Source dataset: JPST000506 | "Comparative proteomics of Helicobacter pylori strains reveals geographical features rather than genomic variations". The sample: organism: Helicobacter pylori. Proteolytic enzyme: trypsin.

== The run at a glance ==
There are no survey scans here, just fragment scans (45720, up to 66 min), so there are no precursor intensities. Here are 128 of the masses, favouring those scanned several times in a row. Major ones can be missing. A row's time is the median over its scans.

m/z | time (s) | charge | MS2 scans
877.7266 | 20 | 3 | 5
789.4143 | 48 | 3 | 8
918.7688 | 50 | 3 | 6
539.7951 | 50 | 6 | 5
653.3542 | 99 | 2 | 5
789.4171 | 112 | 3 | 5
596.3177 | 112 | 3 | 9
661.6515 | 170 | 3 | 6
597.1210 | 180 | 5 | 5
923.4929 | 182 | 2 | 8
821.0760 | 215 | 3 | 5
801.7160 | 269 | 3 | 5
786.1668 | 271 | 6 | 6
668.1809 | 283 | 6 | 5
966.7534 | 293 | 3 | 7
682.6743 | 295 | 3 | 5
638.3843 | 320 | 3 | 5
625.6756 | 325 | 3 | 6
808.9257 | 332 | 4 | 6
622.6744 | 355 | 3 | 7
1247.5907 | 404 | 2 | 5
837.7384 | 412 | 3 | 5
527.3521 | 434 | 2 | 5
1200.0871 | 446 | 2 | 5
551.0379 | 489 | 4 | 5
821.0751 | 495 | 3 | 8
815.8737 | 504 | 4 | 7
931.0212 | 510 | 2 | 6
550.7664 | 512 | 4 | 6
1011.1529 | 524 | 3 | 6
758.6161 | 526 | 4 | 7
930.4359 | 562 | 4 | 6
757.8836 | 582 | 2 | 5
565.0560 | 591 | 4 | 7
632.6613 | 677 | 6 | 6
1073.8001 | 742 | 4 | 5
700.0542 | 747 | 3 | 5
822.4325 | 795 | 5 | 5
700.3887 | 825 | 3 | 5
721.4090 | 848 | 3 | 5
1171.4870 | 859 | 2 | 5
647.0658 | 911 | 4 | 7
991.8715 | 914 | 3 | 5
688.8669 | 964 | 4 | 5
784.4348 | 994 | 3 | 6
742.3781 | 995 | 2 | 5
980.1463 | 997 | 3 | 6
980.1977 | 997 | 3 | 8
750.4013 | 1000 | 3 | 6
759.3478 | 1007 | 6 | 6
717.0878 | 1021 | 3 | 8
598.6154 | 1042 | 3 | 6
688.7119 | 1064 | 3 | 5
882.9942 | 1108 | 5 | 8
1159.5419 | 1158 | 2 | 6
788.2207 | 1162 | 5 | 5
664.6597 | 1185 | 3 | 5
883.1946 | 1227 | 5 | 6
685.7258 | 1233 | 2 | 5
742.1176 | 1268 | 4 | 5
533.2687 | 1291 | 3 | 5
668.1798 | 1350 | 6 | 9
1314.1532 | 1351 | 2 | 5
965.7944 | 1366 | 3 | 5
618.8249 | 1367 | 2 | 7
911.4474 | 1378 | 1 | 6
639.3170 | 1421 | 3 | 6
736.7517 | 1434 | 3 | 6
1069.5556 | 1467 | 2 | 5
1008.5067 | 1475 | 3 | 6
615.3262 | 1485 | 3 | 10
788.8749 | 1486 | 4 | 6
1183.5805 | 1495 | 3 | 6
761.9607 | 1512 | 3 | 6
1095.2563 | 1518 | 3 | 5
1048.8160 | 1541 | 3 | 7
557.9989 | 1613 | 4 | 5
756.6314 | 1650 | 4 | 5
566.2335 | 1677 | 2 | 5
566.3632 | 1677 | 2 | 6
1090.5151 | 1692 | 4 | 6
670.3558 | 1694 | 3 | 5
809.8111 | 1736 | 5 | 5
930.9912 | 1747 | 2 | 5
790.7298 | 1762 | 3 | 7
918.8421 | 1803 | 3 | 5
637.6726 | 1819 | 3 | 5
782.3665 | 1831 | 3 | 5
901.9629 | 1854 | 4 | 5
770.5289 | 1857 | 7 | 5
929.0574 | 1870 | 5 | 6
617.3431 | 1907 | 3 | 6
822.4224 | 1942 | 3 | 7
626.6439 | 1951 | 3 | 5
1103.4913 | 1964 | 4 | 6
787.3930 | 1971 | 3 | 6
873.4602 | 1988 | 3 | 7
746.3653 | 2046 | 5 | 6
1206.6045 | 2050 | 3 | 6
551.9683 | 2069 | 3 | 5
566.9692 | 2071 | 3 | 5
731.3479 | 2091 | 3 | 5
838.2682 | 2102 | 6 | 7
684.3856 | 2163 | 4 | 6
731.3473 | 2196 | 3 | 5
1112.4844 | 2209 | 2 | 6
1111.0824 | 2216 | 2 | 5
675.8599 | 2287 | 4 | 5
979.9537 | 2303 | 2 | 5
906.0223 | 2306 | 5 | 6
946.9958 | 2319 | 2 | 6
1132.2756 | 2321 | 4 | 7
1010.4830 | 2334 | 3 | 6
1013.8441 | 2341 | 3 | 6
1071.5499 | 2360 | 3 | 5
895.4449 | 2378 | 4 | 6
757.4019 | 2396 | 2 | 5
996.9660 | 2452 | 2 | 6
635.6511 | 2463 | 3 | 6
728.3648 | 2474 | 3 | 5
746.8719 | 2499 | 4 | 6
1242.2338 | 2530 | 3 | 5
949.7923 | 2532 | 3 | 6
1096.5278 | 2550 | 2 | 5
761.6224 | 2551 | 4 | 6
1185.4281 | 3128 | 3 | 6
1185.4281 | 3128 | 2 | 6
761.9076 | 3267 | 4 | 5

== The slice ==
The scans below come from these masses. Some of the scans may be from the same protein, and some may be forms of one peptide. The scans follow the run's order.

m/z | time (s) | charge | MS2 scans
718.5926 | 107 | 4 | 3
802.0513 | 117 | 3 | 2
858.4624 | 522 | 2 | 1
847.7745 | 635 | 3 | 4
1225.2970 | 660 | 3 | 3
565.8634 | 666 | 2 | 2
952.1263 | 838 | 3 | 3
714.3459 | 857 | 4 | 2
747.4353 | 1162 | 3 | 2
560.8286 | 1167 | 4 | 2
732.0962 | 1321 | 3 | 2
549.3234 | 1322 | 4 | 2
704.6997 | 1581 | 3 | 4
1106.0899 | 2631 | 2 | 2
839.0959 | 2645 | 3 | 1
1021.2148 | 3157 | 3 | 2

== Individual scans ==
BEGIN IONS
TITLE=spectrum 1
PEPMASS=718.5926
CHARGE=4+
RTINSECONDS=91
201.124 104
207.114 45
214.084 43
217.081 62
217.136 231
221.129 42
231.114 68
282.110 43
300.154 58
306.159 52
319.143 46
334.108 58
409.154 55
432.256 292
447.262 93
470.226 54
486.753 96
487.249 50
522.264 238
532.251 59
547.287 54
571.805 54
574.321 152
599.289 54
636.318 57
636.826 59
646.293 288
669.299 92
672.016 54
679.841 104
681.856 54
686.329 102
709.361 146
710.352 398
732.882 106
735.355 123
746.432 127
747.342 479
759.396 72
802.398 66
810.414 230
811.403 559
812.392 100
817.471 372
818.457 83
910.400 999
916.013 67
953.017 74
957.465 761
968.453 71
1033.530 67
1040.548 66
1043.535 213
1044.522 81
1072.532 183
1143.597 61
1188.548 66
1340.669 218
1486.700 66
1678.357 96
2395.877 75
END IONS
Matched peaks: 409.154 FM(+15.99)N internal, 432.256 y_4, 486.753 b_9(2+), 522.264 b_10(2+), 547.287 y_5, 571.805 b_11(2+), 636.318 b_12(2+), 636.826 b_12(2+)+i, 679.841 b_13(2+), 710.352 y_6, 811.403 y_7, 957.465 b_17(2+), 1043.535 b_10, 1072.532 y_9, 1340.669 b_13-18
Top candidate: VAIAHHLDDAVESFFM(+15.99)NFTYN(+0.98)GSLR - very likely, 90%
Source protein: tRNA 2-thiocytidine(32) synthetase TtcA (RGC53_07425, A0A0B2EHT0)

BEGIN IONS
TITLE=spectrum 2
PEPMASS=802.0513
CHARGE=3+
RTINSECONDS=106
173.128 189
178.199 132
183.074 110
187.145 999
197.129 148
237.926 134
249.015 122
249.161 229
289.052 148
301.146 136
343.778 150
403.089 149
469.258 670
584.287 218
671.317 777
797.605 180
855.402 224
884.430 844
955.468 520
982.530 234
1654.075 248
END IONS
Matched peaks: 197.129 PV internal, 469.258 y_3, 584.287 y_4, 671.317 y_5, 884.430 y_7, 955.468 y_8
Top candidate: WDNPVLYLGYNNANVSDFFR - very likely, 90%
Source protein: Outer membrane protein HefG (BB451_04130, A0AB73RCA1)

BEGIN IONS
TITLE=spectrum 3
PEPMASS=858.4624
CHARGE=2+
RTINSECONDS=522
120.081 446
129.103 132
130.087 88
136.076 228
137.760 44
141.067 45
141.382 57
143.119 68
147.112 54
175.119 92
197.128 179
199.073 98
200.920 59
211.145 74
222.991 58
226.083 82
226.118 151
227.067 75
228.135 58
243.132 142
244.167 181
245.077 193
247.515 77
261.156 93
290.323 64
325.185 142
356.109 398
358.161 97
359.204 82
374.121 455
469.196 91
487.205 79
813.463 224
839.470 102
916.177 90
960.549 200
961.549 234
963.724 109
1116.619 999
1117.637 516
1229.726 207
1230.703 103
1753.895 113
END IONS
Matched peaks: 120.081 F immonium, 129.103 y_1-18, 130.087 y_1-17, 147.112 y_1, 211.145 LP internal, 227.067 b_2-18, 244.167 y_2, 245.077 b_2, 356.109 b_3-18, 358.161 DEL internal, 374.121 b_3, 469.196 b_4-18, 487.205 b_4, 813.463 y_7, 960.549 y_8, 961.549 y_8+i, 1116.619 y_10, 1229.726 y_11
Top candidate: EDELLGVFVLEDLPK - near certain, 99%
Source protein: Copper-transporting ATPase (copA, O08462)

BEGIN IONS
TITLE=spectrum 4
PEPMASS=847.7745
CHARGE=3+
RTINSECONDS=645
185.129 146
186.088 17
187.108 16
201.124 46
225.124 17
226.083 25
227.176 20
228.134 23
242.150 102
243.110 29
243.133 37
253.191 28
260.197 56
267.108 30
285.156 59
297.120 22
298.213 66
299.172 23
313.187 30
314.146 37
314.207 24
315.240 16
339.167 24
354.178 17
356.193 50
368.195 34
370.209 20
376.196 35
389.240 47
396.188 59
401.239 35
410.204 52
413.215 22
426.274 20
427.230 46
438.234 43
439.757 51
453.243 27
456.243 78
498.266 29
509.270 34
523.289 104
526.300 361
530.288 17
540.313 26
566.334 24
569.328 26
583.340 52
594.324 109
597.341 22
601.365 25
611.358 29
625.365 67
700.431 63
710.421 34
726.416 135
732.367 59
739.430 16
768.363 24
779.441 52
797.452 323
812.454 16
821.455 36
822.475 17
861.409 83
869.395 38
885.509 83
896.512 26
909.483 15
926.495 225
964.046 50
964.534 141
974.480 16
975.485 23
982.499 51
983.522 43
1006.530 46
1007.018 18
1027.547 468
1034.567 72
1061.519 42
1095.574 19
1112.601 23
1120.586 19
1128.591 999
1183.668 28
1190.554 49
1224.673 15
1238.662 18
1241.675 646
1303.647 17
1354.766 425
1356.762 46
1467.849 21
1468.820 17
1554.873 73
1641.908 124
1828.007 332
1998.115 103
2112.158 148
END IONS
Matched peaks: 201.124 b_2, 314.207 b_3, 376.196 y_3, 530.288 b_5, 732.367 y_6, 861.409 y_7, 909.483 y_16(2+), 974.480 y_8, 1006.530 y_18(2+), 1061.519 y_9, 1190.554 y_10, 1238.662 b_12, 1303.647 y_11
Top candidate: SLLESPPSNISLLESLENEISNR - very likely, 90%
Source protein: Isoprenyl transferase (uppS, A0AAD1DAH4)
Probable co-eluting peptide: IALQNAVSVSSLLLTTEATVHEIK [z=3] - 185.129 b_2, 260.197 y_2, 298.213 b_3, 389.240 y_3, 426.274 b_4, 526.300 y_4, 540.313 b_5, 625.365 y_5, 710.421 b_7, 726.416 y_6, 797.452 b_8, 926.495 y_8, 1027.547 y_9, 1128.591 y_10, 1183.668 b_12, 1241.675 y_11, 1354.766 y_12, 1467.849 y_13, 1554.873 y_14, 1641.908 y_15, 1828.007 y_17, 1998.115 y_19, 2112.158 y_20

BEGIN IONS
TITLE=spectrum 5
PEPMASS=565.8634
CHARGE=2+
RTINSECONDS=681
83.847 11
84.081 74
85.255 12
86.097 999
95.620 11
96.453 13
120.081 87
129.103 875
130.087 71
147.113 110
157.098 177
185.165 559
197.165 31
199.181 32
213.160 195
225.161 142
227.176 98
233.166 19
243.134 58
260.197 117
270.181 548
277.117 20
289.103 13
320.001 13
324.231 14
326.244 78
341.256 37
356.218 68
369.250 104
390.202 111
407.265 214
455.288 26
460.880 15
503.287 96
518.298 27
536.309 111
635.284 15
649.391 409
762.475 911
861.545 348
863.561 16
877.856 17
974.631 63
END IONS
Matched peaks: 84.081 K-17 immonium, 86.097 L/I immonium, 120.081 F immonium, 129.103 a_2, 130.087 y_1-17, 147.113 y_1, 157.098 b_2, 185.165 VL-28 internal, 199.181 IL-28 internal, 213.160 VL internal, 227.176 IL internal, 243.134 LE internal, 260.197 y_2, 270.181 b_3, 277.117 EF internal, 326.244 LVI internal, 341.256 a_4, 356.218 ILE internal, 369.250 b_4, 390.202 LEF internal, 407.265 y_3, 455.288 VILE internal, 503.287 ILEF internal, 518.298 y_4-18, 536.309 y_4, 649.391 y_5, 762.475 y_6, 861.545 y_7, 974.631 y_8
Top candidate: GVLVILEFLK - near certain, 99%
Source protein: Demethylmenaquinone methyltransferase (menG, A0A6F8EWJ3)

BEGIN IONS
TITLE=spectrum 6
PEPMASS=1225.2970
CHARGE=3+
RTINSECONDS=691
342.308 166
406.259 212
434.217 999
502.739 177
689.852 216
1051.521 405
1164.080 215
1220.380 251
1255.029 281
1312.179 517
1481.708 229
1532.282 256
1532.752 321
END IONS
Matched peaks: 434.217 y_3, 1051.521 b_10, 1312.179 y_22(2+)
Top candidate: ELAQGITSNHPEVELIILLVDERPEEVTDMQR - toss-up, 60%
Source protein: Transcription termination factor Rho (rho, P56466), if the peptide is right

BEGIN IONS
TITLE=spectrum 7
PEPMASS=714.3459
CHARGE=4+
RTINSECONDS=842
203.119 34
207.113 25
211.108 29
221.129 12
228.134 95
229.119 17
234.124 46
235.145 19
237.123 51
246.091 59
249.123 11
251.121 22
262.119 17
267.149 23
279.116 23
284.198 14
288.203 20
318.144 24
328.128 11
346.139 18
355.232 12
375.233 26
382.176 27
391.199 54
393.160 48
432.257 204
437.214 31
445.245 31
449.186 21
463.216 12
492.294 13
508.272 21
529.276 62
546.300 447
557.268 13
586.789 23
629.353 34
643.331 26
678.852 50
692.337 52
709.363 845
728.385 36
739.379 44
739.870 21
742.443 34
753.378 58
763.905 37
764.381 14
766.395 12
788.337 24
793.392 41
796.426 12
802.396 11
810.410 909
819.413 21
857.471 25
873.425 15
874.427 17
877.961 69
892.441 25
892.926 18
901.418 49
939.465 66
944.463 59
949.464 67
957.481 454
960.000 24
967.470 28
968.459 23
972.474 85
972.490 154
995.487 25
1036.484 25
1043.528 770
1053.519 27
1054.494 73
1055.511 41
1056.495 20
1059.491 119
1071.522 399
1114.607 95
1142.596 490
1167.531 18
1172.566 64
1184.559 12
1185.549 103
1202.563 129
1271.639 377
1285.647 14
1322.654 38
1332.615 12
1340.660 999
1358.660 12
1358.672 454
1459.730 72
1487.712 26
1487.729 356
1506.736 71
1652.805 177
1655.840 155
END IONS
Matched peaks: 221.129 FT-28 internal, 229.119 LD internal, 234.124 NF-28 internal, 246.091 MN internal, 249.123 FT internal, 251.121 FM-28 internal, 262.119 NF internal, 279.116 FM internal, 284.198 b_3, 288.203 y_2, 355.232 b_4, 375.233 y_3, 382.176 SFF internal, 393.160 FMN internal, 432.257 y_4, 463.216 VESF internal, 492.294 b_5, 529.276 y_5-17, 546.300 y_5, 629.353 b_6, 692.337 y_6-17, 709.363 y_6, 742.443 b_7, 753.378 b_14(2+), 793.392 y_7-17, 810.410 y_7, 857.471 b_8, 939.465 y_8-18, 957.481 y_8, 972.490 b_9, 1043.528 b_10, 1053.519 y_9-18, 1054.494 y_9-17, 1071.522 y_9, 1114.607 a_11, 1142.596 b_11, 1184.559 y_10-18, 1202.563 y_10, 1271.639 b_12, 1332.615 y_11-17, 1340.660 b_13-18, 1358.672 b_13, 1487.729 b_14-18, 1652.805 b_15
Top candidate: VAIAHHLDDAVESFFMNFTYNGSLR - near certain, 99%
Source protein: tRNA 2-thiocytidine(32) synthetase TtcA (RGC53_07425, A0A0B2EHT0)

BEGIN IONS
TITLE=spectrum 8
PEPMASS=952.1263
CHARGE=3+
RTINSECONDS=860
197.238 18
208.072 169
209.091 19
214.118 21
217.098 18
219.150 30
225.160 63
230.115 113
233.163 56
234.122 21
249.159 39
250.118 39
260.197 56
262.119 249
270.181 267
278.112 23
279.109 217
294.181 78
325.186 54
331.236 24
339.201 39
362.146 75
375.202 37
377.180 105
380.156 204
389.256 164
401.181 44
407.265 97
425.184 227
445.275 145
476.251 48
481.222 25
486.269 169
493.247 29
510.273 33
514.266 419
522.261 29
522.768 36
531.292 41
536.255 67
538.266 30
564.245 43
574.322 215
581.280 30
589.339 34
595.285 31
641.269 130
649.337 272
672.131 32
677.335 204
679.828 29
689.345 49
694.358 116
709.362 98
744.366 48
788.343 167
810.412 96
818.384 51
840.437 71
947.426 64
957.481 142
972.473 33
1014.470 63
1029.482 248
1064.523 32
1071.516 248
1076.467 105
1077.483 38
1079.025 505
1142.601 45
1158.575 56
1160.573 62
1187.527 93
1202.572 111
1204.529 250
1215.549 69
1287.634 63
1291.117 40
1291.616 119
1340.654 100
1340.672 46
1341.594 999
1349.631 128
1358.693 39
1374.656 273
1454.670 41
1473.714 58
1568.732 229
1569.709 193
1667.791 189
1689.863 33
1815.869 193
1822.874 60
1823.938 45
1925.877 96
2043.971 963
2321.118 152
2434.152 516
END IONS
The same neutral mass as scan 7, in a different charge state and at about the same time. Recurring here: that scan's b_9, b_11, b_13, y_6, y_7, y_8, y_9 and y_10.
Matched peaks: 522.261 b_10(2+), 536.255 y_9(2+), 679.828 b_13(2+), 709.362 y_6, 744.366 b_14-18(2+), 810.412 y_7, 957.481 y_8, 972.473 b_9, 1014.470 b_18-17(2+), 1071.516 y_9, 1142.601 b_11, 1202.572 y_10, 1340.654 b_24(2+), 1349.631 y_11, 1358.693 b_13
Top candidate: VAIAHHLDDAVESFFMNFTYNGSLR - very likely, 90%
Source protein: tRNA 2-thiocytidine(32) synthetase TtcA (RGC53_07425, A0A0B2EHT0)
Probable co-eluting peptide: VGIFNYITQFVNIHQEEEDENALK [z=3] - 260.197 y_2, 270.181 b_3, 331.236 y_3, 445.275 y_4, 531.292 b_5, 574.322 y_5, 689.345 y_6, 694.358 b_6, 818.384 y_7, 947.426 y_8, 1204.529 y_10, 1341.594 y_11, 1454.670 y_12, 1667.791 y_14, 2043.971 y_17, 2434.152 y_20

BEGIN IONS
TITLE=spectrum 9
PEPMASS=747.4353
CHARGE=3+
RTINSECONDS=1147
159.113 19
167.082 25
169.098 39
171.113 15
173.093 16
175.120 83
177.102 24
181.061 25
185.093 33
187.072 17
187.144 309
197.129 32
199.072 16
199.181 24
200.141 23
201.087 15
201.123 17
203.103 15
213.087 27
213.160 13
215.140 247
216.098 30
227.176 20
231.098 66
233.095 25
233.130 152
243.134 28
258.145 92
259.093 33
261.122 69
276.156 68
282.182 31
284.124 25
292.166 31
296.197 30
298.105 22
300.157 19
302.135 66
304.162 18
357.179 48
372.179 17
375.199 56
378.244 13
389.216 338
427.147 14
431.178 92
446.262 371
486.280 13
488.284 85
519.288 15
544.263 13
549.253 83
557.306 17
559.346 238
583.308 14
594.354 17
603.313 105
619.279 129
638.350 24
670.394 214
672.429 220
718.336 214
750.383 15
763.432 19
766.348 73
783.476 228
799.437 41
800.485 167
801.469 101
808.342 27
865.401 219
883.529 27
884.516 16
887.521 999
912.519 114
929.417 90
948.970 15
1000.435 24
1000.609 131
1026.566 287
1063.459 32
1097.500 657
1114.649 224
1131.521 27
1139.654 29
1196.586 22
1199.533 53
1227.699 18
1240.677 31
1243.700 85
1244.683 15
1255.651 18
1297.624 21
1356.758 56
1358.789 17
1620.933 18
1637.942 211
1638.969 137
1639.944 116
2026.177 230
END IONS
Matched peaks: 169.098 PA internal, 171.113 LG internal, 187.144 a_2, 197.129 b_2-18, 199.181 IL-28 internal, 201.123 LS internal, 215.140 b_2, 216.098 SQ internal, 227.176 IL internal, 233.130 PY-28 internal, 243.134 LE internal, 258.145 y_2-18, 261.122 PY internal, 276.156 y_2, 282.182 PAI internal, 292.166 YK internal, 300.157 GLE internal, 357.179 LEN internal, 389.216 PYK internal, 446.262 y_4, 557.306 PYKPA internal, 559.346 y_5, 638.350 PAILEN internal, 670.394 PYKPAI internal, 672.429 y_6, 783.476 y_7-17, 800.485 y_7, 883.529 y_16(2+), 884.516 b_8, 887.521 y_8, 1000.609 y_9, 1114.649 y_10, 1240.677 b_11, 1243.700 y_11, 1356.758 y_12, 1620.933 y_15-17, 1637.942 y_15, 2026.177 y_18
Top candidate: ITPYKPAILENLSQLLGLEK - near certain, 99%
Source protein: Bifunctional enzyme IspD/IspF (ispDF, A0A7K1NYU4)
Probable co-eluting peptide: ATEEIYEGFADM(+15.99)FDDLAER [z=3] - 173.093 b_2, 175.120 y_1, 302.135 b_3, 304.162 y_2, 375.199 y_3, 431.178 b_4, 488.284 y_4, 544.263 b_5, 603.313 y_5, 718.336 y_6, 865.401 y_7

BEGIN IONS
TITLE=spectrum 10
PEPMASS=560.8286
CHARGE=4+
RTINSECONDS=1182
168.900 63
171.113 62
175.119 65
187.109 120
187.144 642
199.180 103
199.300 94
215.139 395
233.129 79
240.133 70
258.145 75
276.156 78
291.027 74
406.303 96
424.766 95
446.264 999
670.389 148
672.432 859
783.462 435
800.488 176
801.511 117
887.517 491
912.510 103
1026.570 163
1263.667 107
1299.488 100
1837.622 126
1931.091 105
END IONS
The same neutral mass as scan 9, in a different charge state. Recurring here: scan 9's b_2, y_2, y_4, y_6, y_7 and y_8.
Matched peaks: 171.113 LG internal, 187.144 a_2, 215.139 b_2, 258.145 y_2-18, 276.156 y_2, 446.264 y_4, 670.389 PYKPAI internal, 672.432 y_6, 783.462 y_7-17, 800.488 y_7, 887.517 y_8
Top candidate: ITPYKPAILENLSQLLGLEK - very likely, 90%
Source protein: Bifunctional enzyme IspD/IspF (ispDF, A0A7K1NYU4)

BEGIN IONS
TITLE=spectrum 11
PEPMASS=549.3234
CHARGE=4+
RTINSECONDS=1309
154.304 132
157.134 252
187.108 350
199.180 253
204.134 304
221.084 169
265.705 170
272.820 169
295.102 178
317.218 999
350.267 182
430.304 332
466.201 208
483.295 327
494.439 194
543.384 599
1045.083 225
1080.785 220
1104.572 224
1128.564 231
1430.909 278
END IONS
Matched peaks: 157.134 a_2, 187.108 y_2-17, 204.134 y_2, 317.218 y_3, 430.304 y_4, 483.295 b_5, 543.384 y_5
Top candidate: AILNALENLKDDEVLLILGK - very likely, 90%
Source protein: UDP-N-acetylmuramoyl-L-alanyl-D-glutamate--2,6-diaminopimelate ligase (murE, O26027)

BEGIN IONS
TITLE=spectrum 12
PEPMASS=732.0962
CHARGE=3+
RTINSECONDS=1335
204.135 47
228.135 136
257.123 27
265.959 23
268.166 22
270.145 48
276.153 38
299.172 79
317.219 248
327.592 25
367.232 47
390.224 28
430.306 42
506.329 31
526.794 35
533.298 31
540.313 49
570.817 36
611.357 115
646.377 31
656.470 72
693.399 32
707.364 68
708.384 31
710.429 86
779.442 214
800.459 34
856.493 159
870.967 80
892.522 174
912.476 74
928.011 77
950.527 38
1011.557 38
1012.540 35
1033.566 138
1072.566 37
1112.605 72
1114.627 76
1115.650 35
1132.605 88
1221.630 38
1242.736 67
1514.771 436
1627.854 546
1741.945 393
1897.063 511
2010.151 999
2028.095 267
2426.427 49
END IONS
Same neutral mass as scan 11, in a different charge state and at about the same time. Recurring here: that scan's y_2, y_3 and y_4.
Matched peaks: 204.135 y_2, 299.172 LNA internal, 317.219 y_3, 430.306 y_4, 656.470 y_6, 856.493 y_15(2+), 1114.627 y_10, 1242.736 y_11, 1897.063 y_17, 2010.151 y_18
Top candidate: AILNALENLKDDEVLLILGK - very likely, 90%
Source protein: UDP-N-acetylmuramoyl-L-alanyl-D-glutamate--2,6-diaminopimelate ligase (murE, O26027)
Probable co-eluting peptide: IALQNAVSVSSLLLTTEATVHEIKEEK [z=4] - 276.153 y_2, 540.313 b_5, 646.377 y_5, 912.476 y_7, 1514.771 y_13, 1627.854 y_14, 2028.095 y_18

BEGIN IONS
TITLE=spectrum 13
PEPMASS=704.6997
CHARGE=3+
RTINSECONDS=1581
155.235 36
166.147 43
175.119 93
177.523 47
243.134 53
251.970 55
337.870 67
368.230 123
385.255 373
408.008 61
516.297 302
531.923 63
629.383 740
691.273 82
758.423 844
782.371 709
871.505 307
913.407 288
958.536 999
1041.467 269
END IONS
Matched peaks: 175.119 y_1, 243.134 EI internal, 368.230 y_3-17, 385.255 y_3, 516.297 y_4, 629.383 y_5, 758.423 y_6, 782.371 b_7, 871.505 y_7, 913.407 b_8, 958.536 y_8, 1041.467 b_9
Top candidate: SSHLDEIMQLSLELMPLR - toss-up, 50%; SSHLDELMQLSLELMPLR - toss-up, 50%
Mass alone cannot separate the I and L versions.
Source protein: Flagellar biosynthesis protein FlhF (B0X69_04885, A0A4Y4WXY3)

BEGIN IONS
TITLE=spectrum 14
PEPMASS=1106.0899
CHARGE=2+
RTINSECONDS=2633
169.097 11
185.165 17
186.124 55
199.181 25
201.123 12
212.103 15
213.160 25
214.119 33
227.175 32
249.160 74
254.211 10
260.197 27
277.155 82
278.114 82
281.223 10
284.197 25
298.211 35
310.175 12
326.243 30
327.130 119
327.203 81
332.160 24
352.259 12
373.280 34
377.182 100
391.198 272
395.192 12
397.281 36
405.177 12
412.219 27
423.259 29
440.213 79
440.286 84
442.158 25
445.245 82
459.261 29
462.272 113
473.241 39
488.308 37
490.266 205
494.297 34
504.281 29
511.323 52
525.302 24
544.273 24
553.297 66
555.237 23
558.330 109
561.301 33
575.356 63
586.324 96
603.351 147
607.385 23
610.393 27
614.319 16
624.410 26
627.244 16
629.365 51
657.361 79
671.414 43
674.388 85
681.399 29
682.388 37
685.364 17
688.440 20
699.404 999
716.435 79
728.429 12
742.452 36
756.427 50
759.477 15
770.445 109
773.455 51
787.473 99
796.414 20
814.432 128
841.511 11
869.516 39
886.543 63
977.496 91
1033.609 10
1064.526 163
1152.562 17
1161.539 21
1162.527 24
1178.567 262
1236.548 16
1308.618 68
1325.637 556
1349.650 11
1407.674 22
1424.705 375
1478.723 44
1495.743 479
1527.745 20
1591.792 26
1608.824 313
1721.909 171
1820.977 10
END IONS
Matched peaks: 185.165 VL-28 internal, 186.124 NV-28 internal, 199.181 LL-28 internal, 212.103 PN internal, 213.160 VL internal, 214.119 NV internal, 227.175 LL internal, 249.160 a_2, 260.197 y_2, 277.155 b_2, 278.114 YN internal, 284.197 LAV internal, 298.211 LLA internal, 326.243 VLL internal, 327.130 DPN internal, 327.203 NVL internal, 373.280 y_3, 377.182 YNV internal, 391.198 b_3, 397.281 VLLA internal, 440.213 PNDL internal, 440.286 NVLL internal, 442.158 DPND internal, 462.272 a_4, 473.241 b_4-17, 488.308 y_4, 490.266 b_4, 553.297 PNDLL internal, 575.356 a_5, 586.324 b_5-17, 603.351 b_5, 681.399 y_6-18, 688.440 a_6, 699.404 y_6, 716.435 b_6, 759.477 a_7, 770.445 b_7-17, 787.473 b_7, 796.414 y_7-18, 814.432 y_7, 869.516 b_8-17, 886.543 b_8, 977.496 y_8, 1033.609 b_9, 1064.526 y_9, 1161.539 y_10-17, 1178.567 y_10, 1308.618 y_11-17, 1325.637 y_11, 1407.674 y_12-17, 1424.705 y_12, 1478.723 y_13-17, 1495.743 y_13, 1608.824 y_14, 1721.909 y_15, 1820.977 y_16
Top candidate: LYNVLLAVFNSYDPNDLLK - near certain, 99%
Source protein: Cag pathogenicity island protein 24 (cag24, A0A2Z5W8S5)

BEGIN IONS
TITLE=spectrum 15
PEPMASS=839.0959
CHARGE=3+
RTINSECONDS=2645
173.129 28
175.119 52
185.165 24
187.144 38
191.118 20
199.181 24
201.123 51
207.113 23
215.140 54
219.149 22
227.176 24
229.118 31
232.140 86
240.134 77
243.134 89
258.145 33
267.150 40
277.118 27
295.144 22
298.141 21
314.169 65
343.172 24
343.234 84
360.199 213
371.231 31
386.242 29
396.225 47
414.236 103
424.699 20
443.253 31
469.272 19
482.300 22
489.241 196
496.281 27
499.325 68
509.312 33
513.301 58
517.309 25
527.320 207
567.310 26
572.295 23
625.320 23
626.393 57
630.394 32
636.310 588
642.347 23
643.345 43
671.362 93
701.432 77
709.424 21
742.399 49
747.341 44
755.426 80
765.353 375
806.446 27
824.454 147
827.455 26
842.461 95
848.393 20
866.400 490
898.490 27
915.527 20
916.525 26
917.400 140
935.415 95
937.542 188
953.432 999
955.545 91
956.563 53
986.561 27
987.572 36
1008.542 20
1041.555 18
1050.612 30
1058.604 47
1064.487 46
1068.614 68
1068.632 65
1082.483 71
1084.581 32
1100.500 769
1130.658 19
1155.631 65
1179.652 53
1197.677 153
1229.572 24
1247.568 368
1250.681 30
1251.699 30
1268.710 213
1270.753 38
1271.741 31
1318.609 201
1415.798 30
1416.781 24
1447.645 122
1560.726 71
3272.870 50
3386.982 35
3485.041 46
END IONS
Matched peaks: 173.129 a_2, 175.119 y_1, 199.181 IL-28 internal, 201.123 b_2, 215.140 LE-28 internal, 227.176 IL internal, 229.118 VE internal, 232.140 y_2, 240.134 b_3-18, 243.134 LE internal, 258.145 b_3, 267.150 FF-28 internal, 277.118 EF internal, 295.144 FF internal, 314.169 LEA internal, 343.172 y_3-17, 343.234 a_4, 360.199 y_3, 371.231 b_4, 424.699 y_7-18(2+), 443.253 ESIL internal, 489.241 y_4, 499.325 a_6, 509.312 b_6-18, 527.320 b_6, 626.393 b_7, 636.310 y_5, 747.341 y_6-18, 755.426 b_8, 765.353 y_6, 824.454 b_9-18, 842.461 b_9, 848.393 y_7-18, 866.400 y_7, 935.415 y_8-18, 937.542 b_10-18, 953.432 y_8, 955.545 b_10, 1050.612 b_11-18, 1068.632 b_11, 1082.483 y_9-18, 1100.500 y_9, 1179.652 b_12-18, 1197.677 b_12, 1247.568 y_10, 1268.710 b_13, 1318.609 y_11, 1447.645 y_12, 1560.726 y_13
Top candidate: ISGIGVVESILEAFFSTEFEQGR - near certain, 99%
Source protein: Ribose 5-phosphate isomerase B (B0X41_04965, A0AB36KCV2)

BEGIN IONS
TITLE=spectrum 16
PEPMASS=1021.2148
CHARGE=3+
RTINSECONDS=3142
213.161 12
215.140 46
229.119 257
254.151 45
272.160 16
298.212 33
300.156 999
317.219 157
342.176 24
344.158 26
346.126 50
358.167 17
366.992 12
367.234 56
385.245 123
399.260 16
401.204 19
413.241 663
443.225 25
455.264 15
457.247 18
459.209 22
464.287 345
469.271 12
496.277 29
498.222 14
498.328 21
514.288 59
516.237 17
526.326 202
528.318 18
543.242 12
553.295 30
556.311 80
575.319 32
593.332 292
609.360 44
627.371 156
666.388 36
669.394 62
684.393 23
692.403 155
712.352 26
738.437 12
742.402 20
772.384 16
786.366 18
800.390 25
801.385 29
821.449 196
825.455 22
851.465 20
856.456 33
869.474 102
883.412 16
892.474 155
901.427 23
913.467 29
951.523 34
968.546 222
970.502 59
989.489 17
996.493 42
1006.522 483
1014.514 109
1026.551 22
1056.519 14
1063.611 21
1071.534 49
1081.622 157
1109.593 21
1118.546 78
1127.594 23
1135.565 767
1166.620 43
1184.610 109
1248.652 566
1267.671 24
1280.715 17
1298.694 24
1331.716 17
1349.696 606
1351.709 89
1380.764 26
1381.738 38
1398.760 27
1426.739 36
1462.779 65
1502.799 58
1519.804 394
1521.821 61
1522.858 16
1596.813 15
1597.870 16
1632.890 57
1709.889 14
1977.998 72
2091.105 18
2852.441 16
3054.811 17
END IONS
Matched peaks: 272.160 y_5(2+), 413.241 b_7(2+), 514.288 b_9(2+), 627.371 b_11(2+), 825.455 b_7, 851.465 b_15(2+), 1014.514 b_17(2+), 1398.760 b_12-18
Top candidate: IAEHVFKTTLIYDGIYYKLSYPPTTK - toss-up, 60%
Source protein: Restriction endonuclease (B0X64_05395, A0A4Y4XJX8), if the peptide is right
Probable co-eluting peptide: DIAILTGGQVISEELGLTLENAEVEFLGK [z=3] - 229.119 b_2, 300.156 b_3, 317.219 y_3, 464.287 y_4, 526.326 b_5, 593.332 y_5, 684.393 b_7, 692.403 y_6, 869.474 b_9, 892.474 y_8, 968.546 b_10, 1006.522 y_9, 1081.622 b_11, 1135.565 y_10, 1248.652 y_11, 1349.696 y_12, 1426.739 b_14, 1462.779 y_13, 1519.804 y_14, 1632.890 y_15, 1977.998 y_18

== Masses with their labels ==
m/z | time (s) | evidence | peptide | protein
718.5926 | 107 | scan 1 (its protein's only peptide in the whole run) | VAIAHHLDDAVESFFM(+15.99)NFTYN(+0.98)GSLR | tRNA 2-thiocytidine(32) synthetase TtcA (A0A0B2EHT0) (rests on one peptide)
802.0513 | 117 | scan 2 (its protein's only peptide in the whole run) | WDNPVLYLGYNNANVSDFFR | Outer membrane protein HefG (A0AB73RCA1) (rests on one peptide)
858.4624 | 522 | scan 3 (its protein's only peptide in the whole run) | EDELLGVFVLEDLPK | copA (rests on one peptide)
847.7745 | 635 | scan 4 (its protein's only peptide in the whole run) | SLLESPPSNISLLESLENEISNR | uppS (rests on one peptide)
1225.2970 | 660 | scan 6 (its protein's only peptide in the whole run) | ELAQGITSNHPEVELIILLVDERPEEVTDMQR (uncertain) | rho, if the peptide is right (rests on one peptide)
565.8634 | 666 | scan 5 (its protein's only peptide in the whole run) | GVLVILEFLK | menG (rests on one peptide)
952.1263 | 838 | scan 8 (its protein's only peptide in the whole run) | VAIAHHLDDAVESFFMNFTYNGSLR | tRNA 2-thiocytidine(32) synthetase TtcA (A0A0B2EHT0) (rests on one peptide)
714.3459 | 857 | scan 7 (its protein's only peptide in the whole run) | VAIAHHLDDAVESFFMNFTYNGSLR | tRNA 2-thiocytidine(32) synthetase TtcA (A0A0B2EHT0) (rests on one peptide)
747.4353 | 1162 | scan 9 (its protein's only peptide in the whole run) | ITPYKPAILENLSQLLGLEK | ispDF (rests on one peptide)
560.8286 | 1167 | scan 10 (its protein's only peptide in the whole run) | ITPYKPAILENLSQLLGLEK | ispDF (rests on one peptide)
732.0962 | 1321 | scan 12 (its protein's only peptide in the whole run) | AILNALENLKDDEVLLILGK | murE (rests on one peptide)
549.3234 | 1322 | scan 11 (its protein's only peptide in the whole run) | AILNALENLKDDEVLLILGK | murE (rests on one peptide)
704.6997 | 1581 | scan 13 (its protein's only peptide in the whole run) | SSHLDEIMQLSLELMPLR (I or L uncertain) | Flagellar biosynthesis protein FlhF (A0A4Y4WXY3) (rests on one peptide)
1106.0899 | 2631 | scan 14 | LYNVLLAVFNSYDPNDLLK | cag24
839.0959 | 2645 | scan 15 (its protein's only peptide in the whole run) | ISGIGVVESILEAFFSTEFEQGR | Ribose 5-phosphate isomerase B (A0AB36KCV2) (rests on one peptide)
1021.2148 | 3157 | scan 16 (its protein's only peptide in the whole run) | IAEHVFKTTLIYDGIYYKLSYPPTTK (uncertain) | Restriction endonuclease (A0A4Y4XJX8), if the peptide is right (rests on one peptide)